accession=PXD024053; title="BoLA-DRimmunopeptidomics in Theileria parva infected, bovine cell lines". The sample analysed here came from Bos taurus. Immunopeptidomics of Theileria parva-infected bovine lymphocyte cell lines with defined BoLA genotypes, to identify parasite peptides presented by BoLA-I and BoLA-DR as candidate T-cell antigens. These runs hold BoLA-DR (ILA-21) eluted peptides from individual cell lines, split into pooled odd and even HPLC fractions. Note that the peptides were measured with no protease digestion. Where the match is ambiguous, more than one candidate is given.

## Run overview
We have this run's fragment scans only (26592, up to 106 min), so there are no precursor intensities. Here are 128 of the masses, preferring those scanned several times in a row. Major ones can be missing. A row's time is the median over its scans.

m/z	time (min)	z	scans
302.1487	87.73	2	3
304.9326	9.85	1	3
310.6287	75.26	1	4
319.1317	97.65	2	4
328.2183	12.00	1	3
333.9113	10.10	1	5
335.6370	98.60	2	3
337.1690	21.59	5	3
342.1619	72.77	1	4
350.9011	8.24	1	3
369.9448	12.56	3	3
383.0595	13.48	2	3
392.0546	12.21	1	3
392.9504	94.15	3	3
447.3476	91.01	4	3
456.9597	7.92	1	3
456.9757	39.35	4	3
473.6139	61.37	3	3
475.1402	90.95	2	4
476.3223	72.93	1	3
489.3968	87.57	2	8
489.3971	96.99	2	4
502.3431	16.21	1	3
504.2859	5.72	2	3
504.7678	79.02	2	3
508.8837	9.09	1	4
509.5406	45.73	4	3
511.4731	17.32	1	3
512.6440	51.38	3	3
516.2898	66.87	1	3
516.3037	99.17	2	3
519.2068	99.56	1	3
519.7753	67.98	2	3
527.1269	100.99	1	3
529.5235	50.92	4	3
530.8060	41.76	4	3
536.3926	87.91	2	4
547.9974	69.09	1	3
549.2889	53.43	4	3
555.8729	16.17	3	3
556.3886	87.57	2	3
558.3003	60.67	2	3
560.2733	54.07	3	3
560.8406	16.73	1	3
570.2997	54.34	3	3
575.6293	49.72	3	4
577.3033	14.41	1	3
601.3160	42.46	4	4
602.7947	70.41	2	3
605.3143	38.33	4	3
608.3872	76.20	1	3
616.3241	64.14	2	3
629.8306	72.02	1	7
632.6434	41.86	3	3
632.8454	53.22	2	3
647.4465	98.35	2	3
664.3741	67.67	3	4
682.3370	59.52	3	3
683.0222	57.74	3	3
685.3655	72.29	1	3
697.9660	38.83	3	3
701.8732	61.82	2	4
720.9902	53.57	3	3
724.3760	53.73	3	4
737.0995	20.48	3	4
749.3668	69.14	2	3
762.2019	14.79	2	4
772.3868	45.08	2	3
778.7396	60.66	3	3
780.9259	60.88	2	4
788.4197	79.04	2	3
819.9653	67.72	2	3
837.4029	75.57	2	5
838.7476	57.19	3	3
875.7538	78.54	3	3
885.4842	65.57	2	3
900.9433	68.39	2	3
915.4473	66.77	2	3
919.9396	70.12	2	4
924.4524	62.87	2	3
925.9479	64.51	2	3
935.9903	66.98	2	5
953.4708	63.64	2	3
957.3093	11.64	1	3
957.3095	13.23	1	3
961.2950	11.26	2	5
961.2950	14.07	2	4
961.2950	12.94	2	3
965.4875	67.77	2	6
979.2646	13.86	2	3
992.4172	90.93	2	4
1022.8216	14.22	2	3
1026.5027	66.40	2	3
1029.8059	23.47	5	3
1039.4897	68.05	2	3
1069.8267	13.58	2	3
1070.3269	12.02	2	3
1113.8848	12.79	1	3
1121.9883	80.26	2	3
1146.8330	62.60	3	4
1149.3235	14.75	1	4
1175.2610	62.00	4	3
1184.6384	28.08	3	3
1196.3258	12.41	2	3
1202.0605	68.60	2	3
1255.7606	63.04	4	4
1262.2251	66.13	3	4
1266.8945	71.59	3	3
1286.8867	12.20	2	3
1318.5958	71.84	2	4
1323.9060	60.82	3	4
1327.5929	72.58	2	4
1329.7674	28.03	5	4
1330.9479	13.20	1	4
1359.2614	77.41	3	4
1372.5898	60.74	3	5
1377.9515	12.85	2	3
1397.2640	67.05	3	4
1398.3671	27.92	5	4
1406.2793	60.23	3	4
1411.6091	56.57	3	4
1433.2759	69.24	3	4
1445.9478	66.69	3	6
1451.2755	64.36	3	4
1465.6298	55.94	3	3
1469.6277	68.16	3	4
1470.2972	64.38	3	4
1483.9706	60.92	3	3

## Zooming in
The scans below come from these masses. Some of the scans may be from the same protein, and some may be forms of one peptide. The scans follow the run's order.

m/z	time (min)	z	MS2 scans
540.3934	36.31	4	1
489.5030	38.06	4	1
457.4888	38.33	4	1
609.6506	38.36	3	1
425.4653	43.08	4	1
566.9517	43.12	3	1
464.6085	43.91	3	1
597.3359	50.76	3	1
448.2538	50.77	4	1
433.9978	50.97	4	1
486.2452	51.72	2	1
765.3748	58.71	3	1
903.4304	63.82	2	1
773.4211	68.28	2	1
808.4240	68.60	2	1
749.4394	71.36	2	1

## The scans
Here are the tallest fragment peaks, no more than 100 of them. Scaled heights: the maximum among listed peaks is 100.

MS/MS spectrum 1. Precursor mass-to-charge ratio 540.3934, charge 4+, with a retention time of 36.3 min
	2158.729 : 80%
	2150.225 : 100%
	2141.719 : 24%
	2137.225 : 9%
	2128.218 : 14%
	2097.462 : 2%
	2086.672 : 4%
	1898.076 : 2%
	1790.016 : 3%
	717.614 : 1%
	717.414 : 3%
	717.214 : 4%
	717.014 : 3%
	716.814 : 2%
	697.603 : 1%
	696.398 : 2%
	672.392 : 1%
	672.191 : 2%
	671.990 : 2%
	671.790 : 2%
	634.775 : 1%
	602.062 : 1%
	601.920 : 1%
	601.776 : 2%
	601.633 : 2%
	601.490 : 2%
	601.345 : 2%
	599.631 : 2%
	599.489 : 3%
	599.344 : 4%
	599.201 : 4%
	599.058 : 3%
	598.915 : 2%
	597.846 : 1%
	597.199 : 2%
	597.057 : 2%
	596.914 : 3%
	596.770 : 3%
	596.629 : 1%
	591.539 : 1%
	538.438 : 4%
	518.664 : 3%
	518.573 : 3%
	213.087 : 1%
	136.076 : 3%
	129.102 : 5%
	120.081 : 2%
Best hit: not identified

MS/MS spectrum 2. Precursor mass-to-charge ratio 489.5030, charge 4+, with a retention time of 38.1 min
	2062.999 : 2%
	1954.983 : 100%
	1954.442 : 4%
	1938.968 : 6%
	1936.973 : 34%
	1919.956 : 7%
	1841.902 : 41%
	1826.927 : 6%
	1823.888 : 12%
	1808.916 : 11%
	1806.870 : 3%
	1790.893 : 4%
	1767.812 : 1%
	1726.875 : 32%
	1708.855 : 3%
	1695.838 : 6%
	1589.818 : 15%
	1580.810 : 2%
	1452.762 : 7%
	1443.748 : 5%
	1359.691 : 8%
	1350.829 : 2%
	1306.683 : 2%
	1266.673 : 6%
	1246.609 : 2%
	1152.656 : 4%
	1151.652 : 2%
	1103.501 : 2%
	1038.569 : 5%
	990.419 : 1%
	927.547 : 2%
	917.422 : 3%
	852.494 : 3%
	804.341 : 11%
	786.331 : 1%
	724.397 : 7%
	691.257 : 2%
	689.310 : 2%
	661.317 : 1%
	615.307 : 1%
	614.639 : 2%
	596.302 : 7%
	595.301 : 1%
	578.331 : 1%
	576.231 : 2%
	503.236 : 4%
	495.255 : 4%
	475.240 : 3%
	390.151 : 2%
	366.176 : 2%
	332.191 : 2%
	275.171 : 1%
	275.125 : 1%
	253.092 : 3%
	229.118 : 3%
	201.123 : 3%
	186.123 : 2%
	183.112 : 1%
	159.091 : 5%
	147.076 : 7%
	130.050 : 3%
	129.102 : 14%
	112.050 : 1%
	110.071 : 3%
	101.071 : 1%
Best hit: LDHHWDLWKKTYGKQ
Confidence: confident
Peaks accounted for: 101.071 (immonium Q); 110.071 (immonium H); 130.050 (y(1)-NH3); 147.076 (y(1)); 159.091 (immonium W); 186.123 (int. GK); 201.123 (a(2)); 229.118 (b(2)); 253.092 (int. DH); 275.125 (int. HH); 275.171 (y(2)); 332.191 (y(3)); 366.176 (b(3)); 390.151 (int. DHH); 475.240 (a(4)); 495.255 (y(4)); 503.236 (b(4)); 576.231 (int. DHHW); 596.302 (y(5)); 614.639 (y(14)^3); 661.317 (a(5)); 689.310 (b(5)); 724.397 (y(6)); 786.331 (b(6)-H2O); 804.341 (b(6)); 852.494 (y(7)); 917.422 (b(7)); 1038.569 (y(8)); 1103.501 (b(8)); 1151.652 (y(9)); 1266.673 (y(10)); 1359.691 (b(10)); 1452.762 (y(11)); 1589.818 (y(12)); 1708.855 (y(13)-H2O); 1726.875 (y(13)); 1790.893 (b(14)-H2O); 1808.916 (b(14)); 1823.888 (y(14)-H2O); 1841.902 (y(14)); 1954.983 (parent)

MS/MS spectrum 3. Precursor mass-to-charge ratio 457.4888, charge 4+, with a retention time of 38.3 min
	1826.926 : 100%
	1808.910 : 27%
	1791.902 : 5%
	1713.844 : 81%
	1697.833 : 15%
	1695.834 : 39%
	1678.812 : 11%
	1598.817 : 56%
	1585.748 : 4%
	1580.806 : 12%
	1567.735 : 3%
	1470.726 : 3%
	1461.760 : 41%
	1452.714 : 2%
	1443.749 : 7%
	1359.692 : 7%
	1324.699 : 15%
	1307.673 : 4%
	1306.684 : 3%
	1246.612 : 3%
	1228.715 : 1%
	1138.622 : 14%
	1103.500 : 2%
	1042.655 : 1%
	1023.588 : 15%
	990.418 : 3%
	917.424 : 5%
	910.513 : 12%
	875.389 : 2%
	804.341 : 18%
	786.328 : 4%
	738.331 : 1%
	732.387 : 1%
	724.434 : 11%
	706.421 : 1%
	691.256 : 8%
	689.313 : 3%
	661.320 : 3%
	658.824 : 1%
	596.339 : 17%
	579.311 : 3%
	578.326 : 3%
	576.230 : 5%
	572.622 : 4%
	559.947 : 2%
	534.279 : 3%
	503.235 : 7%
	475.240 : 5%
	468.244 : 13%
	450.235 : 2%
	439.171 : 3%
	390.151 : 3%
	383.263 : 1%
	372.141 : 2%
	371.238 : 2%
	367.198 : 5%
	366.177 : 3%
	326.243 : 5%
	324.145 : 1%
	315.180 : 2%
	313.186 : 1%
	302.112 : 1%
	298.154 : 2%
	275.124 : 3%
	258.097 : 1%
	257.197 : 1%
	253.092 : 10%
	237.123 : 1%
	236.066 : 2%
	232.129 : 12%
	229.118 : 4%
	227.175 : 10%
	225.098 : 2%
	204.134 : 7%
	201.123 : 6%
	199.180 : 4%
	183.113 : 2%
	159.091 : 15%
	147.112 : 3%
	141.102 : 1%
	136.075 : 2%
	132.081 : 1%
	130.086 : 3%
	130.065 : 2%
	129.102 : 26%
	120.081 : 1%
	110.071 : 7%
Compared with scan 2, the neutral mass is about 128.06 Da lighter. Recurring here: scan 2's b(2), b(3), b(4), b(5), b(6), b(7), b(8) and b(10). Shifted by that mass: scan 2's y(2) to 147.112 (y(1) here), y(3) to 204.134 (y(2) here), y(4) to 367.198 (y(3) here), y(5) to 468.244 (y(4) here), y(6) to 596.339 (y(5) here).
Best hit: LDHHWDLWKKTYGK
Confidence: confident
Peaks accounted for: 110.071 (immonium H); 129.102 (y(1)-H2O); 130.086 (y(1)-NH3); 136.075 (immonium Y); 147.112 (y(1)); 159.091 (immonium W); 201.123 (a(2)); 204.134 (y(2)); 225.098 (int. DH-CO); 229.118 (b(2)); 253.092 (int. DH); 257.197 (int. KK); 275.124 (int. HH); 302.112 (int. WD); 315.180 (int. WK); 324.145 (int. HW); 366.177 (b(3)); 367.198 (y(3)); 390.151 (int. DHH); 439.171 (int. HWD); 450.235 (y(4)-H2O); 468.244 (y(4)); 475.240 (a(4)); 503.235 (b(4)); 576.230 (int. DHHW); 578.326 (y(5)-H2O); 579.311 (y(5)-NH3); 596.339 (y(5)); 661.320 (a(5)); 689.313 (b(5)); 706.421 (y(6)-H2O); 724.434 (y(6)); 786.328 (b(6)-H2O); 804.341 (b(6)); 910.513 (y(7)); 917.424 (b(7)); 1023.588 (y(8)); 1103.500 (b(8)); 1138.622 (y(9)); 1306.684 (y(10)-H2O); 1307.673 (y(10)-NH3); 1324.699 (y(10)); 1359.692 (b(10)); 1443.749 (y(11)-H2O); 1461.760 (y(11)); 1580.806 (y(12)-H2O); 1598.817 (y(12)); 1695.834 (y(13)-H2O); 1713.844 (y(13)); 1826.926 (parent)

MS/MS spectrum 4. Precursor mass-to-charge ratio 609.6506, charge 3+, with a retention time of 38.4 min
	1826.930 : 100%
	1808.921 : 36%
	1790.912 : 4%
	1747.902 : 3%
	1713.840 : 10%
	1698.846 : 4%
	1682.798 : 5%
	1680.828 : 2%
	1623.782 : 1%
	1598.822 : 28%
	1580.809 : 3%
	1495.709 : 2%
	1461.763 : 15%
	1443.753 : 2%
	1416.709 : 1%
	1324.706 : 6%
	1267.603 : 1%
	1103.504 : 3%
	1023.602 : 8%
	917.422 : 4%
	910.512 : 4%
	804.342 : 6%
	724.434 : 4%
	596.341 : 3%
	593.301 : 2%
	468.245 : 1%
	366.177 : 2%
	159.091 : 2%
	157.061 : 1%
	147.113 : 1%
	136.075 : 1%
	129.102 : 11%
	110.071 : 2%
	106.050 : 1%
Same neutral mass as scan 3, in a different charge state and at about the same time. Recurring here: scan 3's y(5), y(6), y(7), y(8), y(10), y(11), y(12) and y(13).
Best hit: LDHHWDLWKKTYGK
Confidence: confident
Peaks accounted for: 110.071 (immonium H); 129.102 (y(1)-H2O); 136.075 (immonium Y); 147.113 (y(1)); 159.091 (immonium W); 366.177 (b(3)); 468.245 (y(4)); 596.341 (y(5)); 724.434 (y(6)); 804.342 (b(6)); 910.512 (y(7)); 917.422 (b(7)); 1023.602 (y(8)); 1103.504 (b(8)); 1324.706 (y(10)); 1443.753 (y(11)-H2O); 1461.763 (y(11)); 1580.809 (y(12)-H2O); 1598.822 (y(12)); 1680.828 (b(13)); 1713.840 (y(13)); 1826.930 (parent)

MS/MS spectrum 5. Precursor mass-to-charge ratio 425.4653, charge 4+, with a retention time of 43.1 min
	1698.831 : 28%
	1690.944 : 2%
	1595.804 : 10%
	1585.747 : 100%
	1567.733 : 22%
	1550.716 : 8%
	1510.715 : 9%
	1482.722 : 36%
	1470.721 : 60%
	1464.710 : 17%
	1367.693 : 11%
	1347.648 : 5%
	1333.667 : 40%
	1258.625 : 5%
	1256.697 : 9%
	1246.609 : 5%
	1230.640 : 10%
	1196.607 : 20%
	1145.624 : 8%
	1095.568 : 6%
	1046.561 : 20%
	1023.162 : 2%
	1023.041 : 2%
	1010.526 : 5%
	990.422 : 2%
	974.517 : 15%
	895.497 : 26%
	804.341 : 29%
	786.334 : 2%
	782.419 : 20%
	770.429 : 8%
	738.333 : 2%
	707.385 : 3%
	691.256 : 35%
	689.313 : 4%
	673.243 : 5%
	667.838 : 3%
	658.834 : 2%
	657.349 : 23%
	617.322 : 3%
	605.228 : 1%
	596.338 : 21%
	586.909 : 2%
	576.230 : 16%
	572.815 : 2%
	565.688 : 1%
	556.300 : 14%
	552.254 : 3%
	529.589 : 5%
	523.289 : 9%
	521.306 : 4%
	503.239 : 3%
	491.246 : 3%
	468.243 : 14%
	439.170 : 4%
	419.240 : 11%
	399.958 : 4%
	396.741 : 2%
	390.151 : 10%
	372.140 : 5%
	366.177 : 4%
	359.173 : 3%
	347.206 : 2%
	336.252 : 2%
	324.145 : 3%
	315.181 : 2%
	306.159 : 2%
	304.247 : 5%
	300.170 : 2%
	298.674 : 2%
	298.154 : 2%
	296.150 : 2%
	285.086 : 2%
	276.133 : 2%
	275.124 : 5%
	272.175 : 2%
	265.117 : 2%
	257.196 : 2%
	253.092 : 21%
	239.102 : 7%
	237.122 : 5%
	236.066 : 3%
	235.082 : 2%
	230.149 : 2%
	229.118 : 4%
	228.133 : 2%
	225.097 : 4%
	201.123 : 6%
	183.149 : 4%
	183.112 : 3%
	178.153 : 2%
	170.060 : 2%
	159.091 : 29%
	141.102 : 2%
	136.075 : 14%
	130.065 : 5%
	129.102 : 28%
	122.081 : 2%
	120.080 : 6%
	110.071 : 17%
Relative to scan 3, this peptide measures about 128.09 Da lighter. Shared peaks include that scan's b(2), b(3), b(4), b(5) and b(6). Moved by the same mass: scan 3's y(3) to 239.102 (y(2) here), y(5) to 468.243 (y(4) here), y(6) to 596.338 (y(5) here), y(7) to 782.419 (y(6) here), y(8) to 895.497 (y(7) here).
Best hit: LDHHWDLWKKTYG
Confidence: confident
Peaks accounted for: 110.071 (immonium H); 136.075 (immonium Y); 159.091 (immonium W); 201.123 (a(2)); 225.097 (int. DH-CO); 229.118 (b(2)); 230.149 (int. KT); 237.122 (int. TY-CO); 239.102 (y(2)); 253.092 (int. DH); 257.196 (int. KK); 265.117 (int. TY); 272.175 (int. LW-CO); 275.124 (int. HH); 296.150 (int. HW-CO); 298.674 (y(5)^2); 300.170 (int. LW); 315.181 (int. WK); 324.145 (int. HW); 366.177 (b(3)); 390.151 (int. DHH); 439.170 (int. HWD); 468.243 (y(4)); 503.239 (b(4)); 521.306 (int. KKTY); 552.254 (b(8)^2); 576.230 (int. DHHW); 596.338 (y(5)); 689.313 (b(5)); 782.419 (y(6)); 786.334 (b(6)-H2O); 804.341 (b(6)); 895.497 (y(7)); 1010.526 (y(8)); 1196.607 (y(9)); 1333.667 (y(10)); 1470.721 (y(11)); 1567.733 (y(12)-H2O); 1585.747 (y(12)); 1698.831 (parent)

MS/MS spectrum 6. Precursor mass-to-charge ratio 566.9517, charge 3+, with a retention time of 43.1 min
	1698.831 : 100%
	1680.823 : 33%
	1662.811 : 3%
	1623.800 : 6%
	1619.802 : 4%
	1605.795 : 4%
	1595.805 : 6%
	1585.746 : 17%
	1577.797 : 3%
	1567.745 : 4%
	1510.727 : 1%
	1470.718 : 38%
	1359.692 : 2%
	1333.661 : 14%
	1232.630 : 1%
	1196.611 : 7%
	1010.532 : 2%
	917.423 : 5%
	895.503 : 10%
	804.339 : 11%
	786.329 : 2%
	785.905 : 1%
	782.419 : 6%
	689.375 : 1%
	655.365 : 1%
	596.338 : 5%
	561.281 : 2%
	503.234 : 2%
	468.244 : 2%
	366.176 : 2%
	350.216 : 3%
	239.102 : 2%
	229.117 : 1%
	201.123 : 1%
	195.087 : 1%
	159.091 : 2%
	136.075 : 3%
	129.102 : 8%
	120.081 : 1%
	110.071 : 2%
The same neutral mass as scan 5, in a different charge state and at about the same time. Shared peaks include scan 5's y(5), y(6), y(7), y(8), y(9), y(10), y(11) and y(12).
Best hit: LDHHWDLWKKTYG
Confidence: confident
Peaks accounted for: 110.071 (immonium H); 136.075 (immonium Y); 159.091 (immonium W); 201.123 (a(2)); 229.117 (b(2)); 239.102 (y(2)); 366.176 (b(3)); 468.244 (y(4)); 503.234 (b(4)); 596.338 (y(5)); 782.419 (y(6)); 786.329 (b(6)-H2O); 804.339 (b(6)); 895.503 (y(7)); 917.423 (b(7)); 1010.532 (y(8)); 1196.611 (y(9)); 1333.661 (y(10)); 1359.692 (b(10)); 1470.718 (y(11)); 1567.745 (y(12)-H2O); 1585.746 (y(12)); 1595.805 (a(12)); 1605.795 (b(12)-H2O); 1623.800 (b(12)); 1698.831 (parent)

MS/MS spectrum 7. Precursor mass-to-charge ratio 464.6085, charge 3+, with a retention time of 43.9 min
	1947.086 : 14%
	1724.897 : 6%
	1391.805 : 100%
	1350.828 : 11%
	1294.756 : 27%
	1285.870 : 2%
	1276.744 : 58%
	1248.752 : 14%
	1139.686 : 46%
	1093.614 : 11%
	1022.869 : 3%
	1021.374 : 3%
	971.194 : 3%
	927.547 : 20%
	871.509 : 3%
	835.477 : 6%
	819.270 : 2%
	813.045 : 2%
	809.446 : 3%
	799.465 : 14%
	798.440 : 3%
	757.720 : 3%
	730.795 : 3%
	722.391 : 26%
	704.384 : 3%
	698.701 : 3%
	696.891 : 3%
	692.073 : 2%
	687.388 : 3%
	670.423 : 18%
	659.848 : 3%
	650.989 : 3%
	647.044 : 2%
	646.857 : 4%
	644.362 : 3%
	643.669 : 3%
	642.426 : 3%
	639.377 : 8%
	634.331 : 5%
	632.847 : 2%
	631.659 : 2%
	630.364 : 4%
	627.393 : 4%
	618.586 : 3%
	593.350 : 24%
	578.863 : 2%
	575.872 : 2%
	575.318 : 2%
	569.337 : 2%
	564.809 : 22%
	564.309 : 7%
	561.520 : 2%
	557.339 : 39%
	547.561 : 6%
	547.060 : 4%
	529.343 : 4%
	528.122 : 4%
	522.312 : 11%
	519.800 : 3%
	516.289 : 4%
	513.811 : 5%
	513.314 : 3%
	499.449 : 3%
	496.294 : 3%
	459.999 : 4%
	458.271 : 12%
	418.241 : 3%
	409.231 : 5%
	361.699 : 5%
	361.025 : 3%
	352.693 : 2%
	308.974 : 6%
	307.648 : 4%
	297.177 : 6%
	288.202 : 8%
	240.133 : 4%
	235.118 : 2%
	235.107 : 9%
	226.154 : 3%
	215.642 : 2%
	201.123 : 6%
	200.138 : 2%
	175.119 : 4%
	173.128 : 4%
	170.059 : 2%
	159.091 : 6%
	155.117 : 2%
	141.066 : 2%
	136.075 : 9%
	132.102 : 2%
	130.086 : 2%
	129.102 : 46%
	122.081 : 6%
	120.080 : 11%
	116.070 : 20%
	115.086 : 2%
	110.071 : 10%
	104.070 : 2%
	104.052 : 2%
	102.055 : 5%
Best hit: SRITVLEALRHP
Confidence: confident
Peaks accounted for: 102.055 (immonium E); 110.071 (immonium H); 116.070 (y(1)); 235.118 (y(2)-H2O); 297.177 (y(5)^2); 352.693 (y(6)-H2O^2); 361.699 (y(6)^2); 409.231 (y(3)); 418.241 (y(7)^2); 458.271 (b(4)); 522.312 (y(4)); 529.343 (a(5)); 557.339 (b(5)); 593.350 (y(5)); 630.364 (b(11)-NH3^2); 642.426 (a(6)); 670.423 (b(6)); 704.384 (y(6)-H2O); 722.391 (y(6)); 799.465 (b(7)); 835.477 (y(7)); 1139.686 (b(10)); 1248.752 (a(11)); 1276.744 (b(11)); 1391.805 (parent)

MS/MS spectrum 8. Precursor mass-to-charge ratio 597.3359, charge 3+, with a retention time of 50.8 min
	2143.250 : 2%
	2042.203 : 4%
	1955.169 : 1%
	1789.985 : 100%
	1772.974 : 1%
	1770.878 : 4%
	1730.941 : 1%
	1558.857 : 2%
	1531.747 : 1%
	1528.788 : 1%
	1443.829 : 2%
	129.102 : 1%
Best hit: RGLRVIEITIYEDRG
Confidence: possible
Peaks accounted for: 1443.829 (b(12)); 1558.857 (b(13)); 1789.985 (parent)

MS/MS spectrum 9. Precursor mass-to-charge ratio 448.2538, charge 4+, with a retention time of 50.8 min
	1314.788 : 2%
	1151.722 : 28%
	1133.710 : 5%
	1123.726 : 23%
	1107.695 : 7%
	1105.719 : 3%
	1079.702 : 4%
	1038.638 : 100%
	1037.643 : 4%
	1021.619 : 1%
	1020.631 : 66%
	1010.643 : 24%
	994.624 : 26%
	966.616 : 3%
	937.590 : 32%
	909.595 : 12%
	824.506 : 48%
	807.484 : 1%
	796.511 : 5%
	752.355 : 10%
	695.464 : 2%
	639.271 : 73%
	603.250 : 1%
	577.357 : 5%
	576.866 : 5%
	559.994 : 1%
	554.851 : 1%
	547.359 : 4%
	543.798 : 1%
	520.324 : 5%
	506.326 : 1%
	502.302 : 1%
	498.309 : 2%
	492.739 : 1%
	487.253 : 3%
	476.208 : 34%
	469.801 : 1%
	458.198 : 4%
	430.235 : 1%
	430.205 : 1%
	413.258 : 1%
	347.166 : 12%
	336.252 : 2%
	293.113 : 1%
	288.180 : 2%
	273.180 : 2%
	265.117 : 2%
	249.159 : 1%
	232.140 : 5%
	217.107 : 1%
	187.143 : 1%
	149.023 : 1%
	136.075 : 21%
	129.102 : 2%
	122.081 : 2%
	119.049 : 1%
Best hit: RGLRVIEITIYEDRG
Confidence: confident
Peaks accounted for: 136.075 (immonium Y); 232.140 (y(2)); 265.117 (int. YE-CO); 293.113 (int. YE); 347.166 (y(3)); 458.198 (y(4)-H2O); 476.208 (y(4)); 639.271 (y(5)); 695.464 (b(6)); 752.355 (y(6)); 796.511 (a(7)); 807.484 (b(7)-NH3); 824.506 (b(7)); 909.595 (a(8)); 937.590 (b(8)); 1010.643 (a(9)); 1020.631 (b(9)-H2O); 1021.619 (b(9)-NH3); 1038.638 (b(9)); 1123.726 (a(10)); 1133.710 (b(10)-H2O); 1151.722 (b(10)); 1314.788 (b(11))

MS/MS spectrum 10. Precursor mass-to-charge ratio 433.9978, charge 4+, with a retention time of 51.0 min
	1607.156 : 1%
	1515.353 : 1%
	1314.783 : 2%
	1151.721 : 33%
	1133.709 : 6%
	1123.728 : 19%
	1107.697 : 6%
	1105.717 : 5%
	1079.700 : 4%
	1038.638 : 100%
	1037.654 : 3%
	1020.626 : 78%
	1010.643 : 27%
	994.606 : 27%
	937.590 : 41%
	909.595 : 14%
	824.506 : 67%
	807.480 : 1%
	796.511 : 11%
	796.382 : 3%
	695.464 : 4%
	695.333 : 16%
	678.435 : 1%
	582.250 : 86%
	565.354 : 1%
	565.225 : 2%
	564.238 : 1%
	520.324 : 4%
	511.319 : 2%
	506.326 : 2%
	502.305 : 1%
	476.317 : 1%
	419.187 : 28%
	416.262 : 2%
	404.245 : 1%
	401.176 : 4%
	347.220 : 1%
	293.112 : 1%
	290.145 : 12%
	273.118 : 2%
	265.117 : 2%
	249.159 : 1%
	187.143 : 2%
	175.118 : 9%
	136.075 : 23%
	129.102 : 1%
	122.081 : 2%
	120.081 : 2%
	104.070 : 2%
Against scan 9, the neutral mass is about 57.02 Da lighter. Recurring here: that scan's b(6), b(7), b(8), b(9), b(10) and b(11). Moved by the same mass: scan 9's y(2) to 175.118 (y(1) here), y(3) to 290.145 (y(2) here), y(4) to 419.187 (y(3) here), y(5) to 582.250 (y(4) here), y(6) to 695.333 (y(5) here).
Best hit: RGLRVIEITIYEDR
Confidence: confident
Peaks accounted for: 136.075 (immonium Y); 175.118 (y(1)); 265.117 (int. YE-CO); 273.118 (y(2)-NH3); 290.145 (y(2)); 293.112 (int. YE); 401.176 (y(3)-H2O); 404.245 (b(7)-NH3^2); 419.187 (y(3)); 564.238 (y(4)-H2O); 565.225 (y(4)-NH3); 565.354 (b(5)-NH3); 582.250 (y(4)); 678.435 (b(6)-NH3); 695.333 (y(5)); 695.464 (b(6)); 796.382 (y(6)); 796.511 (a(7)); 807.480 (b(7)-NH3); 824.506 (b(7)); 909.595 (a(8)); 937.590 (b(8)); 1010.643 (a(9)); 1020.626 (b(9)-H2O); 1038.638 (b(9)); 1123.728 (a(10)); 1133.709 (b(10)-H2O); 1151.721 (b(10)); 1314.783 (b(11))

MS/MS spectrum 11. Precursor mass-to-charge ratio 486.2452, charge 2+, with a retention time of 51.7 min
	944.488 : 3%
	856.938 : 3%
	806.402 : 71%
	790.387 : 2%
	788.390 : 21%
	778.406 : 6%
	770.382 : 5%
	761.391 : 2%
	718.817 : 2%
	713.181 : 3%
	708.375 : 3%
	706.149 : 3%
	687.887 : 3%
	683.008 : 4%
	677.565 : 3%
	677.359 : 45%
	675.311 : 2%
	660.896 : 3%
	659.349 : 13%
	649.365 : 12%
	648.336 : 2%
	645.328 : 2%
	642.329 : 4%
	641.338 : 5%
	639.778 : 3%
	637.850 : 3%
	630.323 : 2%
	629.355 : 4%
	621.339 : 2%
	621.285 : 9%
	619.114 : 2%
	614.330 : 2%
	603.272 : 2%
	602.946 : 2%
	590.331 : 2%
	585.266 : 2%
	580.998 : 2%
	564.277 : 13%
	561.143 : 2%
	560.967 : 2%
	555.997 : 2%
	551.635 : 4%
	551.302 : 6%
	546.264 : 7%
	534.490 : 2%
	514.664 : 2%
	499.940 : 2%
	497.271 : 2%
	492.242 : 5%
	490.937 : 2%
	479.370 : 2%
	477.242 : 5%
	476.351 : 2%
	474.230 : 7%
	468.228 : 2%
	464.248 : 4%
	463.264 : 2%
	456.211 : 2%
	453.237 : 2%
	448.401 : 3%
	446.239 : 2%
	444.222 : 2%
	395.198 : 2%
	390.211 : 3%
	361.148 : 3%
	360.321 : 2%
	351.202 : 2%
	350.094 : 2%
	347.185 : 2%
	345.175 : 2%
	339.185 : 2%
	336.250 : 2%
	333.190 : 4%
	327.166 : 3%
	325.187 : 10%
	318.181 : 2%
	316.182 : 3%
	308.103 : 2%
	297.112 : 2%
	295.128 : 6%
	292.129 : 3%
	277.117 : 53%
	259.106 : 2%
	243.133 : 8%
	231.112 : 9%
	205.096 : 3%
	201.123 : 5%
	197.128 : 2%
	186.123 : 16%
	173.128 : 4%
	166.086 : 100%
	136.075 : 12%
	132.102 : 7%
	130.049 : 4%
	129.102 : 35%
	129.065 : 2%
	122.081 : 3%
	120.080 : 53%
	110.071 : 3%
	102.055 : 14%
Best hit: GKFGSSLEF
Confidence: probable
Peaks accounted for: 102.055 (immonium E); 120.080 (immonium F); 166.086 (y(1)); 173.128 (int. SL-CO); 186.123 (b(2)); 201.123 (int. SL); 205.096 (int. FG); 243.133 (int. LE); 277.117 (y(2)-H2O); 292.129 (int. FGS); 295.128 (y(2)); 333.190 (b(3)); 339.185 (b(7)^2); 345.175 (int. GSSL); 390.211 (b(4)); 477.242 (b(5)); 546.264 (b(6)-H2O); 564.277 (b(6)); 621.285 (y(6)-H2O); 649.365 (a(7)); 659.349 (b(7)-H2O); 677.359 (b(7)); 778.406 (a(8)); 788.390 (b(8)-H2O); 806.402 (b(8))

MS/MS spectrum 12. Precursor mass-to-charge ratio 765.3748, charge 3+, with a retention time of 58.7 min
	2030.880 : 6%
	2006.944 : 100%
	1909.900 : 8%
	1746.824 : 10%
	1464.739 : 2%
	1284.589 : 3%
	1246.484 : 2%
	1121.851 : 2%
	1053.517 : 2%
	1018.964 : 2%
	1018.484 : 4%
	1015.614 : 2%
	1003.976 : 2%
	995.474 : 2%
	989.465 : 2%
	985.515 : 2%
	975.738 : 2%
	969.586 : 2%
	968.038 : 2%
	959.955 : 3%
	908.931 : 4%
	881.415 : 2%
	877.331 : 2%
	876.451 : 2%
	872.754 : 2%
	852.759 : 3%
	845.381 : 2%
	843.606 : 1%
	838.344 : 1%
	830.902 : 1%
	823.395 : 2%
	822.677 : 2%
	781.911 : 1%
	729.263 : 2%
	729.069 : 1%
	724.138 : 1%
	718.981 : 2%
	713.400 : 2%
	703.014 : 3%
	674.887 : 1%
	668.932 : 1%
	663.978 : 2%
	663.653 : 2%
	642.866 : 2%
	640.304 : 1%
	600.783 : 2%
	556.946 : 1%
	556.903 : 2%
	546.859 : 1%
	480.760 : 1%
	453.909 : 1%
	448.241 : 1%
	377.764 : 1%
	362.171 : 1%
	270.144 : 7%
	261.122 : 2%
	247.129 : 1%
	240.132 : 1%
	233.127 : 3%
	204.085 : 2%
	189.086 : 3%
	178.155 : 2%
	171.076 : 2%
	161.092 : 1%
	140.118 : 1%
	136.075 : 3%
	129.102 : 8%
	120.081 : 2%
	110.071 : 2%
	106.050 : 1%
Best hit: TSVPYTTFIEHPMAGVDEKTA
Confidence: probable
Peaks accounted for: 110.071 (immonium H); 120.081 (immonium F); 136.075 (immonium Y); 161.092 (a(2)); 171.076 (b(2)-H2O); 189.086 (b(2)); 233.127 (int. PY-CO); 261.122 (int. PY); 270.144 (b(3)-H2O); 362.171 (int. PYT); 448.241 (y(4)); 823.395 (y(15)^2); 995.474 (y(18)-NH3^2); 1003.976 (y(18)^2); 1018.484 (y(10)); 1053.517 (y(19)^2); 1284.589 (y(12)); 1746.824 (y(16)); 1909.900 (y(17)); 2006.944 (y(18))

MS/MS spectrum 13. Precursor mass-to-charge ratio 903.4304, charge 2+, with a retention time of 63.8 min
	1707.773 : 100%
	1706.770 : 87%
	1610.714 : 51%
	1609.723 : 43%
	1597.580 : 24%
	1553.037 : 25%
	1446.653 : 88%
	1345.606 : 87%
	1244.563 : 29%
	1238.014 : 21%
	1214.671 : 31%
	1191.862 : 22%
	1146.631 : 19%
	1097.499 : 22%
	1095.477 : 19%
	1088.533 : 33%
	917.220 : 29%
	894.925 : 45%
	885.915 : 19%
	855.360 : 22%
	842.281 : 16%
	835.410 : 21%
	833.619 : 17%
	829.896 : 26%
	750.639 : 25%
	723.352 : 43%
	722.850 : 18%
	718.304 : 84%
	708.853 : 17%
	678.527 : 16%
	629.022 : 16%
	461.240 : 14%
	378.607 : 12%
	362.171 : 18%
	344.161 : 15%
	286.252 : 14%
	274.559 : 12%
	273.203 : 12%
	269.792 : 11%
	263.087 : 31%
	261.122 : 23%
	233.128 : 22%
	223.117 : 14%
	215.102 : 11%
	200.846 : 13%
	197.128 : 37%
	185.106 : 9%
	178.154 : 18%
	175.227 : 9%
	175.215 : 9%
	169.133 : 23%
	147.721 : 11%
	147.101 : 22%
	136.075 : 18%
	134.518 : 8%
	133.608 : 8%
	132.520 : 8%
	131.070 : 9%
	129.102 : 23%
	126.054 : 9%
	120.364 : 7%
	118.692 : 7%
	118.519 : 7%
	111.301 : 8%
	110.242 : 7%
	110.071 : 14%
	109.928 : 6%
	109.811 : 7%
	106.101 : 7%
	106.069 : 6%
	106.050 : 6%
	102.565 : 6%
Best hit: VPYTTFIEHPMAGVDE
Confidence: confident
Peaks accounted for: 110.071 (immonium H); 136.075 (immonium Y); 169.133 (a(2)); 197.128 (b(2)); 215.102 (int. VD); 233.128 (int. PY-CO); 261.122 (int. PY); 263.087 (y(2)); 344.161 (int. PYT-H2O); 362.171 (int. PYT); 461.240 (b(4)); 718.304 (y(7)); 722.850 (b(13)^2); 829.896 (b(15)^2); 855.360 (y(8)); 1088.533 (b(9)); 1097.499 (y(10)); 1244.563 (y(11)); 1345.606 (y(12)); 1446.653 (y(13)); 1609.723 (y(14)); 1610.714 (y(14) iso1); 1706.770 (y(15)); 1707.773 (y(15) iso1)

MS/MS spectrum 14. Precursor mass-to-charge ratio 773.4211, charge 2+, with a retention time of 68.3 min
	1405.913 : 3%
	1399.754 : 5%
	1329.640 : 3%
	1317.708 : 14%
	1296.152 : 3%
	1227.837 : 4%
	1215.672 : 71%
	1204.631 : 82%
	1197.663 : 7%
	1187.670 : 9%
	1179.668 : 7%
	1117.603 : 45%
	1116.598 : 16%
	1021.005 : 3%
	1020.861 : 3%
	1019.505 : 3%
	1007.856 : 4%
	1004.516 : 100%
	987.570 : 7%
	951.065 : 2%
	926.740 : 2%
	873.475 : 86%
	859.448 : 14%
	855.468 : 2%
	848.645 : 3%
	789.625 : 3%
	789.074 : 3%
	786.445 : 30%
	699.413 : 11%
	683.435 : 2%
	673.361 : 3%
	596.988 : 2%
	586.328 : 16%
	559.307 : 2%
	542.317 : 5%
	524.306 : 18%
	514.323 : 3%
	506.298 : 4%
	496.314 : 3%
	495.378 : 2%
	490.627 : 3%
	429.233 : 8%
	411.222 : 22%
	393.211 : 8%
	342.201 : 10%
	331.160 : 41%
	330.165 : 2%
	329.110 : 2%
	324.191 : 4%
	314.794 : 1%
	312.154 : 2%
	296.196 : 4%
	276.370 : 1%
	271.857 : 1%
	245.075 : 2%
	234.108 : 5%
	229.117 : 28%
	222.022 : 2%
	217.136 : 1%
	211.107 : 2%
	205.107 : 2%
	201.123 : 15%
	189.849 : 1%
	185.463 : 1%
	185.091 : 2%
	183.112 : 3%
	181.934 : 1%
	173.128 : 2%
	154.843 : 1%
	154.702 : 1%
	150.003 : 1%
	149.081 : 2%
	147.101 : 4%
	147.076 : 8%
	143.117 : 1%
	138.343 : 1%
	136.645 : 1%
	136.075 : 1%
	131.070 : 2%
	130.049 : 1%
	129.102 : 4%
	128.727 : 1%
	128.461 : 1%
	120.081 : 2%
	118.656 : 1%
Best hit: EVISLMSSLRVPSQ
Confidence: confident
Peaks accounted for: 130.049 (y(1)-NH3); 147.076 (y(1)); 185.091 (int. PS); 201.123 (a(2)); 211.107 (b(2)-H2O); 229.117 (b(2)); 234.108 (y(2)); 324.191 (b(3)-H2O); 331.160 (y(3)); 342.201 (b(3)); 411.222 (b(4)-H2O); 429.233 (b(4)); 514.323 (a(5)); 524.306 (b(5)-H2O); 542.317 (b(5)); 559.307 (y(10)^2); 586.328 (y(5)); 673.361 (b(6)); 699.413 (y(6)); 786.445 (y(7)); 855.468 (y(8)-H2O); 873.475 (y(8)); 1004.516 (y(9)); 1116.598 (b(10)); 1117.603 (y(10)); 1187.670 (a(11)); 1197.663 (b(11)-H2O); 1204.631 (y(11)); 1215.672 (b(11)); 1317.708 (y(12)); 1399.754 (b(13))

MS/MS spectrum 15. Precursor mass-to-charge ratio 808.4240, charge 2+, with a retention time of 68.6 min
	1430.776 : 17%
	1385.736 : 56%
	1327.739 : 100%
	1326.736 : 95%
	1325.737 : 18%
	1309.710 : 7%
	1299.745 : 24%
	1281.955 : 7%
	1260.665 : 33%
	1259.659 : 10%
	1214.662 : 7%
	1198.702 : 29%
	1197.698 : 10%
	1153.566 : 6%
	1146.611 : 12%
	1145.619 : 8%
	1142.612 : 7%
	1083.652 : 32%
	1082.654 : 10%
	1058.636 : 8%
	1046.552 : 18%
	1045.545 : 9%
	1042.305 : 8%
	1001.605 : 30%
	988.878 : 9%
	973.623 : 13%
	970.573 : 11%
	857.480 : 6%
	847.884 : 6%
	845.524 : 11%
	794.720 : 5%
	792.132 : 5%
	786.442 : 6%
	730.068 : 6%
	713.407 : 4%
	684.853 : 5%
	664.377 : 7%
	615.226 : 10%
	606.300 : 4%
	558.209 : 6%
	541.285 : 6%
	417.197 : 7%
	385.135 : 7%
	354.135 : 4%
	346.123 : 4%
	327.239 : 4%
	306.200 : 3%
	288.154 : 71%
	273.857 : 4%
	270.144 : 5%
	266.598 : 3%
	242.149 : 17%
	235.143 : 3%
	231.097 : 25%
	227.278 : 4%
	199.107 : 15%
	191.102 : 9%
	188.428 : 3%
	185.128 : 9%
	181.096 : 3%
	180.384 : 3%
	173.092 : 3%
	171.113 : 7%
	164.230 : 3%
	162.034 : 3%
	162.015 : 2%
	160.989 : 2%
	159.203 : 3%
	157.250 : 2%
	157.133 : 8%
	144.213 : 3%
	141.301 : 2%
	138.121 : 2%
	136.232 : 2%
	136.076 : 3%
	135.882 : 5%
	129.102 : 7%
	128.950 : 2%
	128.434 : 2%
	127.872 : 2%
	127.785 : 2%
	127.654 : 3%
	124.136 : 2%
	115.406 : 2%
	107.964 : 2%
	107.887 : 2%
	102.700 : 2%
Best hit: YVSLRILGVGPDDPD
Confidence: probable
Peaks accounted for: 136.076 (immonium Y); 231.097 (y(2)); 235.143 (a(2)); 346.123 (y(3)); 558.209 (y(5)); 615.226 (y(6)); 684.853 (b(13)-NH3^2); 845.524 (b(7)); 973.623 (a(9)); 1001.605 (b(9)); 1058.636 (b(10)); 1153.566 (y(11)); 1385.736 (b(13))

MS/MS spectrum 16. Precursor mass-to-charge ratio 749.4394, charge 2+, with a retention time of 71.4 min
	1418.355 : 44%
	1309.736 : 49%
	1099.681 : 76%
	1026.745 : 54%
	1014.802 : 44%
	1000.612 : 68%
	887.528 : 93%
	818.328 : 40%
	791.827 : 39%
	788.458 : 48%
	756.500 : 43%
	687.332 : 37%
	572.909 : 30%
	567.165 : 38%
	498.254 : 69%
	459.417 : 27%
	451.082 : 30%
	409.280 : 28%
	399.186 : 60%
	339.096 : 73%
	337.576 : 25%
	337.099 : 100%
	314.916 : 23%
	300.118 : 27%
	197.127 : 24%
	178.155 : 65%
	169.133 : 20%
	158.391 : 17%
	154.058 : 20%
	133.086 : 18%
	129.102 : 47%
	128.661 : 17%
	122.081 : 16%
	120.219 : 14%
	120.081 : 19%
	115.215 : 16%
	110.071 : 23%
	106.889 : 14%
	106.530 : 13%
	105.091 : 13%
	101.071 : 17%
Best hit: SDPVVIVSAARTIIG
Confidence: probable
Peaks accounted for: 300.118 (b(3)); 399.186 (b(4)); 409.280 (int. PVVI); 498.254 (b(5)); 788.458 (y(8)); 887.528 (y(9)); 1000.612 (y(10)); 1099.681 (y(11)); 1309.736 (b(13))

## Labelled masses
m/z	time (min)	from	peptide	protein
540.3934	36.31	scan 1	unassigned	-
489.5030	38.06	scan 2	LDHHWDLWKKTYGKQ	CTSS
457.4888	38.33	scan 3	LDHHWDLWKKTYGK	CTSS
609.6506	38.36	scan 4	LDHHWDLWKKTYGK	CTSS
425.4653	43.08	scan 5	LDHHWDLWKKTYG	CTSS
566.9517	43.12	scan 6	LDHHWDLWKKTYG	CTSS
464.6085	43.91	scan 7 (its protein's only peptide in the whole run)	SRITVLEALRHP	ATAD3 (rests on one peptide)
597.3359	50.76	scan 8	RGLRVIEITIYEDRG (uncertain)	GOLGA7, if the peptide is right
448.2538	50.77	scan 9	RGLRVIEITIYEDRG	GOLGA7
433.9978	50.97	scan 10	RGLRVIEITIYEDR	GOLGA7
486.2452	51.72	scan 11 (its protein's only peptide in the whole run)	GKFGSSLEF	CASP6 (rests on one peptide)
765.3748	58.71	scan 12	TSVPYTTFIEHPMAGVDEKTA	TPRG1L
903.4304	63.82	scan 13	VPYTTFIEHPMAGVDE	TPRG1L
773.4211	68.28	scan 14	EVISLMSSLRVPSQ	CTSS
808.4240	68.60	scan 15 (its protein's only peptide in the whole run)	YVSLRILGVGPDDPD	LSS (rests on one peptide)
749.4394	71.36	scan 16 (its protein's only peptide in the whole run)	SDPVVIVSAARTIIG	ACAT2 (rests on one peptide)

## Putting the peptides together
- Scans 2, 3, 4, 5, 6 and 14: 4 peptides of Cathepsin S (CTSS, P25326). These scans cover residues 24-38 and 87-100 of its 331 residues.
- Scans 9 and 10: 2 peptides of Golgin subfamily A member 7 (GOLGA7, Q5EA55). These scans cover residues 118-132 of its 137 residues. Scan 8 may belong here too.
- Scans 12 and 13: 2 peptides of Tumor protein p63-regulated gene 1-like protein (TPRG1L, Q32LJ4). These scans cover residues 187-207 of its 275 residues.